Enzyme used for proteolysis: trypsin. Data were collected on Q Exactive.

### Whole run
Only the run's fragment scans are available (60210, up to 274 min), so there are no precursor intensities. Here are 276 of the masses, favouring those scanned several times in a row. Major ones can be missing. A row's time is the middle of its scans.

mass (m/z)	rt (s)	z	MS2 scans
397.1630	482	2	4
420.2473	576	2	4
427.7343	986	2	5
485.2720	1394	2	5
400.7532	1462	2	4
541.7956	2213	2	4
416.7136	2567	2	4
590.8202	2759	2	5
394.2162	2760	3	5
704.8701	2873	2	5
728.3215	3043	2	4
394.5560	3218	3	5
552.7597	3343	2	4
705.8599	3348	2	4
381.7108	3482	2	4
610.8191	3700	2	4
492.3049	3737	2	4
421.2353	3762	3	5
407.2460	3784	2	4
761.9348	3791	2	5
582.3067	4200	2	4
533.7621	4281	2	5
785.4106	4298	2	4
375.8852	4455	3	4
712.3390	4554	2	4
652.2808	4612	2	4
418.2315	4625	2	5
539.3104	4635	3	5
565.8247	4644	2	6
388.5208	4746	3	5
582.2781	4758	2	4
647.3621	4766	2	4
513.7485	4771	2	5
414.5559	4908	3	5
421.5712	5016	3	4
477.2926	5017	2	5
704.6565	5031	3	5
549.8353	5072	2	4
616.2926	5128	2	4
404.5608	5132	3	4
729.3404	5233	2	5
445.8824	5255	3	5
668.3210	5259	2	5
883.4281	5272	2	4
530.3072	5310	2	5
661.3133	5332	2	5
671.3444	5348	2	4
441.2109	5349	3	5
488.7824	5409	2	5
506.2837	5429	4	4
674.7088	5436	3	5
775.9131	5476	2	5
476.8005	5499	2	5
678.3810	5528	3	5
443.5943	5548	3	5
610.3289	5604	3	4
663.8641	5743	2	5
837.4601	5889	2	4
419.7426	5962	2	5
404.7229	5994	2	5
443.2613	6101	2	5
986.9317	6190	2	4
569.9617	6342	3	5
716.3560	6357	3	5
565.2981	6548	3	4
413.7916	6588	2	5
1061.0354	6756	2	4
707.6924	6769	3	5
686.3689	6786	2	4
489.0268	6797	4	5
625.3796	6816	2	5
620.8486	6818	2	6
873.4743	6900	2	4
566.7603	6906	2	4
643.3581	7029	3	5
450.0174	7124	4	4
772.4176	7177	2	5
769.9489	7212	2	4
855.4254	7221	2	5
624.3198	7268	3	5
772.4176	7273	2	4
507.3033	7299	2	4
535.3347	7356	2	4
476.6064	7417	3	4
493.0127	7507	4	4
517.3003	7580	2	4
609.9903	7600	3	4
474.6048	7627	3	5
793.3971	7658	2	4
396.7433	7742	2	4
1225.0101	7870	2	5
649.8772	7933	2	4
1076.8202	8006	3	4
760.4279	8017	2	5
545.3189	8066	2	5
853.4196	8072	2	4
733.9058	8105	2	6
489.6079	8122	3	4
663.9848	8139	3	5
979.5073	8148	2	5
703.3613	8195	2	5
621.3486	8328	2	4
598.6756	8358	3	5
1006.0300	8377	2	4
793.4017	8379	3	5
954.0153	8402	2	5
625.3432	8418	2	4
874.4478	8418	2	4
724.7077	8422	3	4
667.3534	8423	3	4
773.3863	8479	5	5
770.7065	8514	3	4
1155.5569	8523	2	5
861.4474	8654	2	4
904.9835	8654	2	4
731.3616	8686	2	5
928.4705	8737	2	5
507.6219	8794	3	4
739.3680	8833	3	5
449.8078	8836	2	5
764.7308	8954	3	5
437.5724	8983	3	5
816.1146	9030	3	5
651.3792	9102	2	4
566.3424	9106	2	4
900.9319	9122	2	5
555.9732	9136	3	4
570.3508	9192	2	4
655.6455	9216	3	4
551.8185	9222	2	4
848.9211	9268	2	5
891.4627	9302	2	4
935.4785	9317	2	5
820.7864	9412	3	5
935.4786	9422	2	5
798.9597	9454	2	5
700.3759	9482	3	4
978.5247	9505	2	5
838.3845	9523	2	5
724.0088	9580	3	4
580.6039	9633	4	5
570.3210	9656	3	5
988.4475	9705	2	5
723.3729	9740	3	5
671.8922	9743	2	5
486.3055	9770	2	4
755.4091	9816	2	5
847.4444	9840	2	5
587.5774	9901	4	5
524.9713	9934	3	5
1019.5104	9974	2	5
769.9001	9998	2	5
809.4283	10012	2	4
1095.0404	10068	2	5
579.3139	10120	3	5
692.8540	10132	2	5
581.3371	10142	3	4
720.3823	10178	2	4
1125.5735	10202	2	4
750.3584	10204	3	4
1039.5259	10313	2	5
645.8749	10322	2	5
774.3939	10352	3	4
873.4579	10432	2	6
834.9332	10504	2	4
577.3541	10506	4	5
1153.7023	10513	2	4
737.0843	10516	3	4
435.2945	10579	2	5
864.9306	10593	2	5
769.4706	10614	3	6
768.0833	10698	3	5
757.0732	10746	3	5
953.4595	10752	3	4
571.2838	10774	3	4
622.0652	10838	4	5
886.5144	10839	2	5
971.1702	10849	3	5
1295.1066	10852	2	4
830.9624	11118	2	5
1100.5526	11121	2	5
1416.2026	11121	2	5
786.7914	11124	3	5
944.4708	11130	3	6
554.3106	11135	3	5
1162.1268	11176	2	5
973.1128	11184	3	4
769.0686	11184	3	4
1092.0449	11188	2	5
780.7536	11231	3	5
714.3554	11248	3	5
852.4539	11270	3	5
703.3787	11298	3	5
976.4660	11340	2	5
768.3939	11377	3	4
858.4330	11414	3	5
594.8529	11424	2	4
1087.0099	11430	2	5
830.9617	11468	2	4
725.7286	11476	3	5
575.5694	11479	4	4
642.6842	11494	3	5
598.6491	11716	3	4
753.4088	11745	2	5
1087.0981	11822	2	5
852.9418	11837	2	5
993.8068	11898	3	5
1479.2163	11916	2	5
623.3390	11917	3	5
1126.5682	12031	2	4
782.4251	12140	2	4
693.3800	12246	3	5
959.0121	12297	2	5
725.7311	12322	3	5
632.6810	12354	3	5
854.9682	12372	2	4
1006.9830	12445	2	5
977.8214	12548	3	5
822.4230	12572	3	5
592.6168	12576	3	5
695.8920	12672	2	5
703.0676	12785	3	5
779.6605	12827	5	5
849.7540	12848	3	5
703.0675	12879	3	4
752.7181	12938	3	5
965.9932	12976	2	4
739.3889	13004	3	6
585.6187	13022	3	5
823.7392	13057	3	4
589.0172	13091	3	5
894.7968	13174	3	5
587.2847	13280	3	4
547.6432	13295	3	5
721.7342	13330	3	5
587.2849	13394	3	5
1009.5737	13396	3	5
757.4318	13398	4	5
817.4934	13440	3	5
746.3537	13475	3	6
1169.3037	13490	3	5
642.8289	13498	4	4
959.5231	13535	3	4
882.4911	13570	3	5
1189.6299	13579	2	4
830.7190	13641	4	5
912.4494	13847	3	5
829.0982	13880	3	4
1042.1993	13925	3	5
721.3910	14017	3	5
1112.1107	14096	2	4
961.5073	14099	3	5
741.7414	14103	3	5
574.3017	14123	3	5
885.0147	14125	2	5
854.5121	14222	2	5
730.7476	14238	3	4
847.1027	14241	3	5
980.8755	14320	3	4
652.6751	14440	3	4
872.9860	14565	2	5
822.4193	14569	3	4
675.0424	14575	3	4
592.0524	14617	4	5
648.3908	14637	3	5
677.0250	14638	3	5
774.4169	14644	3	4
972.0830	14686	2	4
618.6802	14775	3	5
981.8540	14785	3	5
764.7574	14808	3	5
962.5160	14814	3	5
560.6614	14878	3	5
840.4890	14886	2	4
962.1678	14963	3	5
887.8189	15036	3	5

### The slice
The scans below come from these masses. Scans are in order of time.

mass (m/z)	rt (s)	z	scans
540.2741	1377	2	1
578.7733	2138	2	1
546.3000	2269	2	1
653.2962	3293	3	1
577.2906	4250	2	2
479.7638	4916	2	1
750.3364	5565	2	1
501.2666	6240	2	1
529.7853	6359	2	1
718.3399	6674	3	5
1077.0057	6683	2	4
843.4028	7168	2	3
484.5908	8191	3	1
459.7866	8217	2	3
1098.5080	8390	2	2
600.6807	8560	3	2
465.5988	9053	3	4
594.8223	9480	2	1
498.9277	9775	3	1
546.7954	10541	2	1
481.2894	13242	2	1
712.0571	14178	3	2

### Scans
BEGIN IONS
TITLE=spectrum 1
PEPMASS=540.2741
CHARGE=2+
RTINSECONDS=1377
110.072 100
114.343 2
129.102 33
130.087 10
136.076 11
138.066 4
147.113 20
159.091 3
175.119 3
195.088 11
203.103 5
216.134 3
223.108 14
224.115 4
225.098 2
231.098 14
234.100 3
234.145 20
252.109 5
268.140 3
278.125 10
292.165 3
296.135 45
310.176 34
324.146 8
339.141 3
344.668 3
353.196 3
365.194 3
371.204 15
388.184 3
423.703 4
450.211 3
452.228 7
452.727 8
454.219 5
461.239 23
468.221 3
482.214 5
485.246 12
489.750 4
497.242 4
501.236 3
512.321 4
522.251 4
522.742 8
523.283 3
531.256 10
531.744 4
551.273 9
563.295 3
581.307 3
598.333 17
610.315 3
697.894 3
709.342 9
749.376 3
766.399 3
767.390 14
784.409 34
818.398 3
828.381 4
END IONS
Ion assignments:
147.113 → y1
234.145 → y2
371.204 → y3
485.246 → y4
598.333 → y5
784.409 → y6
461.239 → y7++
489.750 → y8++
296.135 → b3
482.214 → b4
709.342 → b6
423.703 → b7++
129.102 → y1-H2O
130.087 → y1-NH3
216.134 → y2-H2O
353.196 → y3-H2O
468.221 → y4-NH3
581.307 → y5-NH3
766.399 → y6-H2O
767.390 → y6-NH3
452.228 → y7-H2O++
452.727 → y7-NH3++
278.125 → b3-H2O
268.140 → a3
454.219 → a4
195.088 → int GH
224.115 → int NH-CO
225.098 → int HS
252.109 → int NH
324.146 → int HW
339.141 → int NHS
365.194 → int LNH
551.273 → int HWLN
110.072 → immonium H
159.091 → immonium W
Rank 1: TGHWLNHSK
Confidence: very strong, 99%
Runners-up: none in contention

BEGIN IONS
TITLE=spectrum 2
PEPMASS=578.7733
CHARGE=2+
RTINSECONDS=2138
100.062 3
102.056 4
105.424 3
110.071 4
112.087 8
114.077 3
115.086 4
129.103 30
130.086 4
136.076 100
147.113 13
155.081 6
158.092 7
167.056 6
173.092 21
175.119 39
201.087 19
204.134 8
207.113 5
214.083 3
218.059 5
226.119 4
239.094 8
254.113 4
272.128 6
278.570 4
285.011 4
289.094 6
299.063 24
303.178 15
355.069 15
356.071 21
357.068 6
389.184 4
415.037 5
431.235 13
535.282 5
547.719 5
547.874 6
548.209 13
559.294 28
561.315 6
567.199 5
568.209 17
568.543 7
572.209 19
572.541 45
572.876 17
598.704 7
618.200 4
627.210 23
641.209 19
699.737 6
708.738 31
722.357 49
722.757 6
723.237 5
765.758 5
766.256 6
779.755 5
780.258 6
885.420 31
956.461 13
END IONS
Ion assignments:
175.119 → y1
303.178 → y3
431.235 → y4
559.294 → y5
722.357 → y6
885.420 → y7
956.461 → y8
201.087 → b2
272.128 → b3
158.092 → y1-NH3
254.113 → b3-H2O
102.056 → a1
173.092 → a2
112.087 → immonium R-NH3
136.076 → immonium Y
Rank 1: EAAYYQQGAR
Confidence: very strong, 99%
Runners-up: none in contention

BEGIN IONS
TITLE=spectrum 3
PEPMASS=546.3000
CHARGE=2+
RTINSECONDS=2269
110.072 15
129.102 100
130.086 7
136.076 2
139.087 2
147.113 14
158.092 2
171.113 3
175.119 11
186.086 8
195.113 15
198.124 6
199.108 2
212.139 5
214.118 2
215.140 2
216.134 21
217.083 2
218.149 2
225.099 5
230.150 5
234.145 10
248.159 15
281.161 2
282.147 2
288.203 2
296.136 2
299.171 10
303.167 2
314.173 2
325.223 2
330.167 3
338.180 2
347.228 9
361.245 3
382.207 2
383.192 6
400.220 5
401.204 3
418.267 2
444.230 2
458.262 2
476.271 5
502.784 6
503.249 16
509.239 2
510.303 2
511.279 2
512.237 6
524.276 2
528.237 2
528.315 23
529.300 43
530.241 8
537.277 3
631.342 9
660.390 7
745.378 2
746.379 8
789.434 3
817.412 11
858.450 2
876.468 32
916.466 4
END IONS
Ion assignments:
147.113 → y1
234.145 → y2
347.228 → y3
476.271 → y4
660.390 → y6
789.434 → y7
876.468 → y8
502.784 → y9++
216.134 → b2
303.167 → b3
745.378 → b7
858.450 → b8
129.102 → y1-H2O
130.086 → y1-NH3
458.262 → y4-H2O
529.300 → y5-H2O
198.124 → b2-H2O
199.108 → b2-NH3
314.173 → int ELA
330.167 → int SEL
401.204 → int SELA
Rank 1: SKSELAEISK
Confidence: very strong, 99%
Runners-up: none in contention

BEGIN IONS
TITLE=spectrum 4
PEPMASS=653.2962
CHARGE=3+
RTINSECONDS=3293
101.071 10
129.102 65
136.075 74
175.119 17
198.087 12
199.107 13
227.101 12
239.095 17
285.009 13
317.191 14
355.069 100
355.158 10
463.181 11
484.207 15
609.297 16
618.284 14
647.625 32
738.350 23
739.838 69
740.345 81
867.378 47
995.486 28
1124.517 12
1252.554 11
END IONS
Ion assignments:
175.119 → y1
317.191 → y3
609.297 → y5
738.350 → y6
867.378 → y7
995.486 → y8
1124.517 → y9
739.838 → y12++
618.284 → y10-NH3++
198.087 → b2-H2O
463.181 → b4-NH3
101.071 → a1
647.625 → parent-NH3+++
199.107 → int TP
227.101 → int PE
355.158 → int PEQ
136.075 → immonium Y
740.345 → y12++ isotope
Rank 1: QSYTPEQEKEEYEAAR
Confidence: very strong, 99%
Runners-up: none in contention

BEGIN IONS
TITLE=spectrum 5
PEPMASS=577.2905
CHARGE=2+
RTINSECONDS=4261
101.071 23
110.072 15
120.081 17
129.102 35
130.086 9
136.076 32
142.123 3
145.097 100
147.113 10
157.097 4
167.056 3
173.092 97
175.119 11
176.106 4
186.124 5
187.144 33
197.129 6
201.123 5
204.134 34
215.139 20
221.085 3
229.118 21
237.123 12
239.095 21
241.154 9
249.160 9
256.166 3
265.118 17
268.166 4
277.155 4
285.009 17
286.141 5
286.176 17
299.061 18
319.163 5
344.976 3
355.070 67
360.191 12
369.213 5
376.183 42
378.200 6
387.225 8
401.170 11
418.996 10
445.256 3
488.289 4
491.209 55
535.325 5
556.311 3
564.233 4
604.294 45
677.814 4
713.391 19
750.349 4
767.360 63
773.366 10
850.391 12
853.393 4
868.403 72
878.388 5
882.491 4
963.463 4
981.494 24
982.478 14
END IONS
Ion assignments:
147.113 → y1
204.134 → y2
319.163 → y3
376.183 → y4
491.209 → y5
604.294 → y6
767.360 → y7
868.403 → y8
981.494 → y9
173.092 → b2
286.176 → b3
387.225 → b4
129.102 → y1-H2O
130.086 → y1-NH3
186.124 → y2-H2O
850.391 → y8-H2O
268.166 → b3-H2O
369.213 → b4-H2O
145.097 → a2
187.144 → int LT-CO
197.129 → int LT-H2O
201.123 → int ID-CO
215.139 → int LT
229.118 → int ID
237.123 → int TY-CO
249.160 → int YI-CO
265.118 → int TY
277.155 → int YI
286.141 → int IDG
360.191 → int LTY-H2O
378.200 → int LTY
401.170 → int IDGD
136.076 → immonium Y
Rank 1: TALTYIDGDGK
Confidence: very strong, 99%
Runners-up: none in contention

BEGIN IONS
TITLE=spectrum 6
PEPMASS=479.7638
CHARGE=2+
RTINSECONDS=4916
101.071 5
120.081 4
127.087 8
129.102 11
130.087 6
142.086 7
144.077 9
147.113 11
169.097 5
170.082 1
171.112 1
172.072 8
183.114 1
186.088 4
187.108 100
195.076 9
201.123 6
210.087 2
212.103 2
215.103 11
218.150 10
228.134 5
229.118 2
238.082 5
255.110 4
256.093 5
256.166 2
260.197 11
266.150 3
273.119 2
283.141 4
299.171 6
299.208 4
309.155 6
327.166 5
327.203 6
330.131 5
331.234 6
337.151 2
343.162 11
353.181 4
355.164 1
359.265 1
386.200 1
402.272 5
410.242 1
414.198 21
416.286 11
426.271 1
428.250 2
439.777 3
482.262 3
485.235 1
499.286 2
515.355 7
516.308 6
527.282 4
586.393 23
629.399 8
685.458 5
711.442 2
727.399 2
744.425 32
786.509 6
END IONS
Ion assignments:
147.113 → y1
218.150 → y2
331.234 → y3
402.272 → y4
629.399 → y6
744.425 → y7
215.103 → b2
330.131 → b3
129.102 → y1-H2O
130.087 → y1-NH3
201.123 → y2-NH3
499.286 → y5-NH3
727.399 → y7-NH3
187.108 → a2
186.088 → int NA
228.134 → int LN
229.118 → int DL
256.166 → int ALA
299.171 → int LNA
343.162 → int DLN
414.198 → int DLNA
Rank 1: DVDLNALAK
Confidence: very strong, 99%
Runners-up: none in contention

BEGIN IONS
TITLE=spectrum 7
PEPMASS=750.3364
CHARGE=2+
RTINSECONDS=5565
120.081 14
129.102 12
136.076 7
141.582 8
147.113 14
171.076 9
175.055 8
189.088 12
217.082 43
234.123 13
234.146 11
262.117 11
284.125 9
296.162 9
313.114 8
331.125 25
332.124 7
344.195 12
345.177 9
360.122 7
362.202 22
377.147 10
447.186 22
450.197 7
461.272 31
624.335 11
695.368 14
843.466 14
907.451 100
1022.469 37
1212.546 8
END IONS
Ion assignments:
147.113 → y1
234.146 → y2
362.202 → y3
461.272 → y4
624.335 → y5
695.368 → y6
907.451 → y8
1022.469 → y9
217.082 → b2
331.125 → b3
129.102 → y1-H2O
344.195 → y3-H2O
345.177 → y3-NH3
313.114 → b3-H2O
189.088 → a2
234.123 → int NF-CO
262.117 → int NF
284.125 → int PDA
377.147 → int DNF
447.186 → int PDAY
120.081 → immonium F
136.076 → immonium Y
Rank 1: TDNFDPDAYVQSK
Confidence: very strong, 99%
Runners-up: none in contention

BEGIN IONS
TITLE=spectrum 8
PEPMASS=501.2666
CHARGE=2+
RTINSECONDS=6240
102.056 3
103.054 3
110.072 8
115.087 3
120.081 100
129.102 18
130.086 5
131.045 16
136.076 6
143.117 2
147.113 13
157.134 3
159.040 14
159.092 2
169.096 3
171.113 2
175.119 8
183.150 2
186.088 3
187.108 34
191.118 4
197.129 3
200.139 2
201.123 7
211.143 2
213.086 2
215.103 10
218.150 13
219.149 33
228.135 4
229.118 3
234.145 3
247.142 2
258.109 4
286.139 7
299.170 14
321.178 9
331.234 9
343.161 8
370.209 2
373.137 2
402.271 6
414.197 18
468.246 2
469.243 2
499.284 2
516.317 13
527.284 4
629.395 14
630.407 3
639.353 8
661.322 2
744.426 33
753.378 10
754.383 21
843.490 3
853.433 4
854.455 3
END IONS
Against scan 6, the neutral mass is about 43.01 Da heavier. The peaks in common include that scan's y1, y2, y3, y4, y6 and y7. Shifted by that mass: scan 6's b2 to 258.109, b3 to 373.137.
Ion assignments:
147.113 → y1
218.150 → y2
331.234 → y3
402.271 → y4
516.317 → y5
629.395 → y6
744.426 → y7
843.490 → y8
159.040 → b1
258.109 → b2
373.137 → b3
129.102 → y1-H2O
130.086 → y1-NH3
200.139 → y2-H2O
201.123 → y2-NH3
499.284 → y5-NH3
131.045 → a1
299.170 → int LNA
343.161 → int DLN
370.209 → int NALA
414.197 → int DLNA
Rank 1: [Carbamyl]-DVDLNALAK
Confidence: strong, 90%
Runners-up: none in contention

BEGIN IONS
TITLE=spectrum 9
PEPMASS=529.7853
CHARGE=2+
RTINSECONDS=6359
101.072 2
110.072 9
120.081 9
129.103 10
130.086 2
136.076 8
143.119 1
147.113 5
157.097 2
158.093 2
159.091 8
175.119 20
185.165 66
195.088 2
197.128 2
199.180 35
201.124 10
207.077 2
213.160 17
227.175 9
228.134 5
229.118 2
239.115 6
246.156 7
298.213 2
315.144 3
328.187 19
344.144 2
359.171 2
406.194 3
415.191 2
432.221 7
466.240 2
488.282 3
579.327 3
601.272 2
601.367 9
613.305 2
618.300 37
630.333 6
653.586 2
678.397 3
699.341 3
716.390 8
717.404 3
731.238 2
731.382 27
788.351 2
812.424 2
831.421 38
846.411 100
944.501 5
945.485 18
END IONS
Ion assignments:
175.119 → y1
731.382 → y5
846.411 → y6
945.485 → y7
213.160 → b2
328.187 → b3
158.093 → y1-NH3
185.165 → a2
101.072 → immonium Q
159.091 → immonium W
Rank 1: LVDQELWR
Confidence: weak, 45%
Runners-up: none in contention

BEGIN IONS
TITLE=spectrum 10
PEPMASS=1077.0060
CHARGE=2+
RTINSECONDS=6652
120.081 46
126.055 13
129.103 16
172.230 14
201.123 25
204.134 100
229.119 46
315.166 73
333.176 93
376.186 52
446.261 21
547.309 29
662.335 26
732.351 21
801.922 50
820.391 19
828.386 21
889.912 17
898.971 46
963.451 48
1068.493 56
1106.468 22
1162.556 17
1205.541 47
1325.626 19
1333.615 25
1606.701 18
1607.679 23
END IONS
Ion assignments:
204.134 → y2
333.176 → y3
446.261 → y4
547.309 → y5
662.335 → y6
1162.556 → y11
1325.626 → y12
229.119 → b2
376.186 → b3
828.386 → b7
1106.468 → b9
1205.541 → b10
1333.615 → b11
1606.701 → b14
129.103 → y1-H2O
315.166 → y3-H2O
201.123 → a2
1068.493 → parent-NH3++
120.081 → immonium F
Rank 1: EVFLSDHYDVQSADTIEGK
Confidence: very strong, 98%
Runners-up: none in contention

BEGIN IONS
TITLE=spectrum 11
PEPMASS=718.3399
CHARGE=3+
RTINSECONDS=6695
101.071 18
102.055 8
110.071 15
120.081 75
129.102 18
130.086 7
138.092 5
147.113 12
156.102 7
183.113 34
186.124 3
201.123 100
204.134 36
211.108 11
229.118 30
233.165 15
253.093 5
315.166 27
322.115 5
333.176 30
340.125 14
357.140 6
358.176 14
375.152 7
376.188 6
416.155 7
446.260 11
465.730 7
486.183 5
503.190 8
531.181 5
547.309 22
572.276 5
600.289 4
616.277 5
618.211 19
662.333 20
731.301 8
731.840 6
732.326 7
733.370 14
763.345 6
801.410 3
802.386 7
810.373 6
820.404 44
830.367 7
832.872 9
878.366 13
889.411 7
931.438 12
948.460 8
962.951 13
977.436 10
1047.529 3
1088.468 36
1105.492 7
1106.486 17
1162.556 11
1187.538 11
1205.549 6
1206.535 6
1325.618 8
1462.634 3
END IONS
The same neutral mass as scan 10, at another charge. Shared peaks include that scan's b10, y2, y3, y4, y5, y6, y11 and y12.
Ion assignments:
147.113 → y1
204.134 → y2
333.176 → y3
446.260 → y4
547.309 → y5
662.333 → y6
733.370 → y7
820.404 → y8
948.460 → y9
1047.529 → y10
1162.556 → y11
1325.618 → y12
731.840 → y13++
832.872 → y15++
889.411 → y16++
962.951 → y17++
229.118 → b2
376.188 → b3
1106.486 → b9
1205.549 → b10
129.102 → y1-H2O
130.086 → y1-NH3
186.124 → y2-H2O
315.166 → y3-H2O
802.386 → y8-H2O
931.438 → y9-NH3
465.730 → y9-H2O++
211.108 → b2-H2O
358.176 → b3-H2O
810.373 → b7-H2O
1088.468 → b9-H2O
1187.538 → b10-H2O
102.055 → a1
201.123 → a2
253.093 → int DH
322.115 → int SDH-H2O
340.125 → int SDH
375.152 → int SADT
416.155 → int DHY
503.190 → int SDHY
531.181 → int DHYD
101.071 → immonium Q
110.071 → immonium H
120.081 → immonium F
Rank 1: EVFLSDHYDVQSADTIEGK
Confidence: very strong, 99%
Runners-up: none in contention

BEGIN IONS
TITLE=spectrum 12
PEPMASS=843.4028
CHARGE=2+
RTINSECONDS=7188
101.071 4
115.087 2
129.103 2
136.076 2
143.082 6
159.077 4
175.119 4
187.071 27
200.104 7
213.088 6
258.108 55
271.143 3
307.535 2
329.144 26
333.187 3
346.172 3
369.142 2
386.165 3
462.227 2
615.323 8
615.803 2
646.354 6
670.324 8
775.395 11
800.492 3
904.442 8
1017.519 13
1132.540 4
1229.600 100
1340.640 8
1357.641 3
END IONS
Ion assignments:
175.119 → y1
333.187 → y3
462.227 → y4
646.354 → y6
775.395 → y7
904.442 → y8
1017.519 → y9
1132.540 → y10
1229.600 → y11
1357.641 → y12
187.071 → b2
258.108 → b3
329.144 → b4
1340.640 → y12-NH3
670.324 → y12-H2O++
159.077 → a2
115.087 → int AA-CO
143.082 → int AA
200.104 → int AQ
213.088 → int PD
101.071 → immonium Q
Rank 1: DAAAQPDLEEALEASR
Confidence: very strong, 99%
Runners-up: none in contention

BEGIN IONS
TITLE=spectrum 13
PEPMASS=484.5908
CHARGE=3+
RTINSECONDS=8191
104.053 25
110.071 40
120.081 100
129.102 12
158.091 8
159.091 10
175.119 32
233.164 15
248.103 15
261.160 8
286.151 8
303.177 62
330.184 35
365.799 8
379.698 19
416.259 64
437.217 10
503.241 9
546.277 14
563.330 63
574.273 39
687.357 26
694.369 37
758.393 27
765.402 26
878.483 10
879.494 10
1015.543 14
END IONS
Ion assignments:
175.119 → y1
303.177 → y3
416.259 → y4
563.330 → y5
694.369 → y6
765.402 → y7
878.483 → y8
1015.543 → y9
437.217 → b4
574.273 → b5
687.357 → b6
758.393 → b7
379.698 → b7++
158.091 → y1-NH3
286.151 → y3-NH3
546.277 → a5
233.164 → int FL-CO
261.160 → int FL
104.053 → immonium M
110.071 → immonium H
120.081 → immonium F
879.494 → y8 isotope
Rank 1: ADLHHLAMFLAGR
Confidence: very strong, 99%
Runners-up: none in contention

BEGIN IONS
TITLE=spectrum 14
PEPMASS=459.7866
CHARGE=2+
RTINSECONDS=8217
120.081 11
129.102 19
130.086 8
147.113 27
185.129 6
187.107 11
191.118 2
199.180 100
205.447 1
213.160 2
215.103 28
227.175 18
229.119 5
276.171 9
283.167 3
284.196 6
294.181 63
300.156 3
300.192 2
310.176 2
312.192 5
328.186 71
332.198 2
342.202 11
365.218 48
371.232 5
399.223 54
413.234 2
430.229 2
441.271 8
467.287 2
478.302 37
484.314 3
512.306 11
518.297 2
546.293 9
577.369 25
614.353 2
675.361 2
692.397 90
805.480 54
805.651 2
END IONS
Ion assignments:
147.113 → y1
294.181 → y2
365.218 → y3
478.302 → y4
577.369 → y5
692.397 → y6
805.480 → y7
227.175 → b2
342.202 → b3
441.271 → b4
129.102 → y1-H2O
130.086 → y1-NH3
276.171 → y2-H2O
199.180 → a2
185.129 → int LA
187.107 → int DV-CO
213.160 → int VL
215.103 → int DV
229.119 → int LD
284.196 → int VLA
328.186 → int LDV
332.198 → int LAF
399.223 → int DVLA
120.081 → immonium F
Rank 1: ILDVLAFK
Confidence: very strong, 99%
Runners-up: none in contention

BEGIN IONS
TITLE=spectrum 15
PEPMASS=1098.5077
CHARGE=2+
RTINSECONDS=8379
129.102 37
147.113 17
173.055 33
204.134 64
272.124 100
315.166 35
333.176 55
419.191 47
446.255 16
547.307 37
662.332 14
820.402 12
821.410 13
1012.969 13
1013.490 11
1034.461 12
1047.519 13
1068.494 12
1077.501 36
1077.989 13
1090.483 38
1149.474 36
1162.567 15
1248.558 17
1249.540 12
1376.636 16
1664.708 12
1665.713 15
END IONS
Compared with scan 11, the neutral mass is about 43.00 Da heavier. The peaks in common include scan 11's y2, y3, y4, y5, y6, y8, y10 and y11. Moved by the same mass: scan 11's b2 to 272.124, b3 to 419.191, b9 to 1149.474, b10 to 1248.558.
Ion assignments:
147.113 → y1
204.134 → y2
333.176 → y3
446.255 → y4
547.307 → y5
662.332 → y6
820.402 → y8
1047.519 → y10
1162.567 → y11
1664.708 → y15
173.055 → b1
272.124 → b2
419.191 → b3
1034.461 → b8
1149.474 → b9
1248.558 → b10
1376.636 → b11
129.102 → y1-H2O
315.166 → y3-H2O
1665.713 → y15 isotope
Rank 1: [Carbamyl]-EVFLSDHYDVQSADTIEGK
Confidence: strong, 90%
Runners-up: none in contention

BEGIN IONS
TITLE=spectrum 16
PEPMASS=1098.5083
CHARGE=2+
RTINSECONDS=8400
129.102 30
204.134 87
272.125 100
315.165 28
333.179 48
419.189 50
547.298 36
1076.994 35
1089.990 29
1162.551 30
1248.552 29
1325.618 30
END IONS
Ion assignments:
204.134 → y2
333.179 → y3
547.298 → y5
1162.551 → y11
1325.618 → y12
272.125 → b2
419.189 → b3
1248.552 → b10
129.102 → y1-H2O
315.165 → y3-H2O
1089.990 → parent-NH3++
Rank 1: [Carbamyl]-EVFLSDHYDVQSADTIEGK
Confidence: weak, 40%
Runners-up: none in contention

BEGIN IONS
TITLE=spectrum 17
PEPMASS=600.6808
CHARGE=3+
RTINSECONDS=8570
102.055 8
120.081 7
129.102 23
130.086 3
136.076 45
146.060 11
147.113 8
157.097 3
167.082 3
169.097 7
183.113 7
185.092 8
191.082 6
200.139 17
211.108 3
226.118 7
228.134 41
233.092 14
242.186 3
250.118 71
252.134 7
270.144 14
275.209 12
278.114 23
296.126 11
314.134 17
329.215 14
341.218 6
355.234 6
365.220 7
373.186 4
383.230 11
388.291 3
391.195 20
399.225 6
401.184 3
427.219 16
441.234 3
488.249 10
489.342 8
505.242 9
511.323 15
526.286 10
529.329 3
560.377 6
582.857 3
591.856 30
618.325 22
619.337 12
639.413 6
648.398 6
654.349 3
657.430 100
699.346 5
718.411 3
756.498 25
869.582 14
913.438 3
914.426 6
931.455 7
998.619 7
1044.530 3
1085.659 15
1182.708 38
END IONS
Ion assignments:
147.113 → y1
275.209 → y2
388.291 → y3
489.342 → y4
560.377 → y5
657.430 → y6
329.215 → y6++
756.498 → y7
869.582 → y8
998.619 → y9
1085.659 → y10
1182.708 → y11
591.856 → y11++
648.398 → y12++
278.114 → b2
391.195 → b3
505.242 → b4
618.325 → b5
931.455 → b8
1044.530 → b9
129.102 → y1-H2O
130.086 → y1-NH3
639.413 → y6-H2O
582.857 → y11-H2O++
373.186 → b3-H2O
913.438 → b8-H2O
914.426 → b8-NH3
250.118 → a2
157.097 → int PS-CO
167.082 → int PS-H2O
169.097 → int PA
185.092 → int PS
200.139 → int LN-CO
228.134 → int LN
242.186 → int LK
252.134 → int PAT-H2O
270.144 → int PAT
296.126 → int PSE-H2O
314.134 → int PSE
341.218 → int LNL
383.230 → int PATL
427.219 → int LPSE
511.323 → int PATLK
526.286 → int PSEIV
102.055 → immonium E
136.076 → immonium Y
Rank 1: NYLNLPSEIVPATLKK
Confidence: very strong, 99%
Runners-up: none in contention

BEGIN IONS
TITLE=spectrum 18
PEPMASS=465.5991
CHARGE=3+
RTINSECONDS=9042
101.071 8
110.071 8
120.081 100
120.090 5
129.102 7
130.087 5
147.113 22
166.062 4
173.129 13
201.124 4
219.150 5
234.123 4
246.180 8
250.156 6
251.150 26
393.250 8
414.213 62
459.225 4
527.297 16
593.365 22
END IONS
Ion assignments:
147.113 → y1
246.180 → y2
393.250 → y3
593.365 → y5
251.150 → b2
414.213 → b3
527.297 → b4
129.102 → y1-H2O
130.087 → y1-NH3
173.129 → int SI-CO
201.124 → int SI
101.071 → immonium Q
110.071 → immonium H
120.081 → immonium F
Rank 1: IHYIFQSIFVK
Confidence: very strong, 99%
Runners-up: none in contention

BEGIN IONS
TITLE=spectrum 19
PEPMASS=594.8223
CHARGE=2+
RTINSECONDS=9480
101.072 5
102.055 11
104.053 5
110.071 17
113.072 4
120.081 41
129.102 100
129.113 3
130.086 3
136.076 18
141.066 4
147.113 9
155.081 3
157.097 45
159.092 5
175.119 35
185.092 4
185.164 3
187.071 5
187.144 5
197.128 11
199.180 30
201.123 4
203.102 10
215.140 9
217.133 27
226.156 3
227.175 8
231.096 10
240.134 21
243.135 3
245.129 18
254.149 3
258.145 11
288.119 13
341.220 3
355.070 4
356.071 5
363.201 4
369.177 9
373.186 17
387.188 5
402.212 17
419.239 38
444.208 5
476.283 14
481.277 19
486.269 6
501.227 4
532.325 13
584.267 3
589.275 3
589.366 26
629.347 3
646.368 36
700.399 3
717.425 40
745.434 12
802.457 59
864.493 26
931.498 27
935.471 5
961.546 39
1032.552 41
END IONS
Ion assignments:
175.119 → y1
419.239 → y3
532.325 → y4
646.368 → y5
745.434 → y6
802.457 → y7
931.498 → y8
1032.552 → y9
157.097 → b1
258.145 → b2
387.188 → b3
444.208 → b4
402.212 → y3-NH3
629.347 → y5-NH3
240.134 → b2-H2O
369.177 → b3-H2O
129.102 → a1
187.071 → int EG
203.102 → int TE-CO
217.133 → int PF-CO
231.096 → int TE
245.129 → int PF
288.119 → int TEG
102.055 → immonium E
120.081 → immonium F
129.113 → immonium R
Rank 1: [Carbamyl]-ITEGVNLPFR
Confidence: strong, 90%
Runners-up: none in contention

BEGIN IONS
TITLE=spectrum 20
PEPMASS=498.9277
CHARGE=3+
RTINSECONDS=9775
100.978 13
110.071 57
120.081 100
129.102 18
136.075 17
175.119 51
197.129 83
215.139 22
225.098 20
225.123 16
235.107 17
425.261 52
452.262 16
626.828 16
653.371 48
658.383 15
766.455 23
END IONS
Ion assignments:
175.119 → y1
425.261 → y3
653.371 → y5
766.455 → y6
452.262 → y7++
626.828 → y10++
225.123 → b2-H2O
215.139 → a2
225.098 → int SH
235.107 → int FS
110.071 → immonium H
120.081 → immonium F
Rank 1: ELDFSHLLDHLR
Confidence: strong, 95%
Runners-up: none in contention

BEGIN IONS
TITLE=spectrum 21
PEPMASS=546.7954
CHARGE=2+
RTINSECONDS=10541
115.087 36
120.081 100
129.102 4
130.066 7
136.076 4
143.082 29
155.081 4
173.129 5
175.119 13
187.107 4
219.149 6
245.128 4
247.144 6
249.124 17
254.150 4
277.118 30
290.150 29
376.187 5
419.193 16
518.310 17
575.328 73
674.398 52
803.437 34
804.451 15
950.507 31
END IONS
Ion assignments:
175.119 → y1
518.310 → y4
575.328 → y5
674.398 → y6
803.437 → y7
950.507 → y8
143.082 → b1
290.150 → b2
419.193 → b3
115.087 → a1
155.081 → int GP
219.149 → int VF-CO
247.144 → int VF
249.124 → int FE-CO
254.150 → int VGP
277.118 → int FE
376.187 → int FEV
120.081 → immonium F
Rank 1: [Carbamyl]-VFEVGPVFR
Confidence: strong, 85%
Runners-up: none in contention

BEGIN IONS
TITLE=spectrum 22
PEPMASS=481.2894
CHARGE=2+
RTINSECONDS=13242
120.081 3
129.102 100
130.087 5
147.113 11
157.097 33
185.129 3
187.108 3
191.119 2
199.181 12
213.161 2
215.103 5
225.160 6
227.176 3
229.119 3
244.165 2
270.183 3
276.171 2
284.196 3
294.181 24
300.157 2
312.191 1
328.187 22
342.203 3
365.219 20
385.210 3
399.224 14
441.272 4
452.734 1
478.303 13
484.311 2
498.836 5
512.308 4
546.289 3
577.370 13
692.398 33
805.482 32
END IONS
Relative to scan 14, the neutral mass is about 43.01 Da heavier. Recurring here: scan 14's y1, y2, y3, y4, y5, y6 and y7. Shifted by that mass: that scan's b2 to 270.183, b3 to 385.210.
Ion assignments:
147.113 → y1
294.181 → y2
365.219 → y3
478.303 → y4
577.370 → y5
692.398 → y6
805.482 → y7
157.097 → b1
270.183 → b2
385.210 → b3
130.087 → y1-NH3
276.171 → y2-H2O
129.102 → a1
185.129 → int LA
187.108 → int DV-CO
213.161 → int VL
215.103 → int DV
229.119 → int LD
284.196 → int VLA
328.187 → int LDV
399.224 → int DVLA
441.272 → int LDVL
120.081 → immonium F
Rank 1: [Carbamyl]-ILDVLAFK
Confidence: strong, 90%
Runners-up: none in contention

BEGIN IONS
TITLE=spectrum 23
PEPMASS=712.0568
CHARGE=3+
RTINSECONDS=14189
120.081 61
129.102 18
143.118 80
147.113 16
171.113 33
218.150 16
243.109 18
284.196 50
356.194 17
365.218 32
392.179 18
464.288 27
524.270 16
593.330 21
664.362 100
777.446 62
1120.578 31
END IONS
Ion assignments:
147.113 → y1
218.150 → y2
365.218 → y3
464.288 → y4
593.330 → y5
664.362 → y6
777.446 → y7
171.113 → b2
284.196 → b3
129.102 → y1-H2O
143.118 → a2
243.109 → int AGN
356.194 → int LAGN
120.081 → immonium F
Rank 1: GILAGNIFDLGSAQLAEVFAK
Confidence: very strong, 99%
Runners-up: none in contention

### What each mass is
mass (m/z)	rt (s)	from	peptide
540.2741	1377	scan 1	TGHWLNHSK
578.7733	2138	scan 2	EAAYYQQGAR
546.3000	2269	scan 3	SKSELAEISK
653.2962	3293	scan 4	QSYTPEQEKEEYEAAR
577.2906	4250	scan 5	TALTYIDGDGK
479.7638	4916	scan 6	DVDLNALAK
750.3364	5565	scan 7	TDNFDPDAYVQSK
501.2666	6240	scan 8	[Carbamyl]-DVDLNALAK
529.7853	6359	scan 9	LVDQELWR (only a guess)
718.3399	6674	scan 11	EVFLSDHYDVQSADTIEGK
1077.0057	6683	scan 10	EVFLSDHYDVQSADTIEGK
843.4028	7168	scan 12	DAAAQPDLEEALEASR
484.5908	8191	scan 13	ADLHHLAMFLAGR
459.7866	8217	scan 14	ILDVLAFK
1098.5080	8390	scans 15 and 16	[Carbamyl]-EVFLSDHYDVQSADTIEGK
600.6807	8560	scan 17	NYLNLPSEIVPATLKK
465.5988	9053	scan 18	IHYIFQSIFVK
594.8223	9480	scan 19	[Carbamyl]-ITEGVNLPFR
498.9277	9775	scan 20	ELDFSHLLDHLR
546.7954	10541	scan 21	[Carbamyl]-VFEVGPVFR
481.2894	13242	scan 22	[Carbamyl]-ILDVLAFK
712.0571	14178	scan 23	GILAGNIFDLGSAQLAEVFAK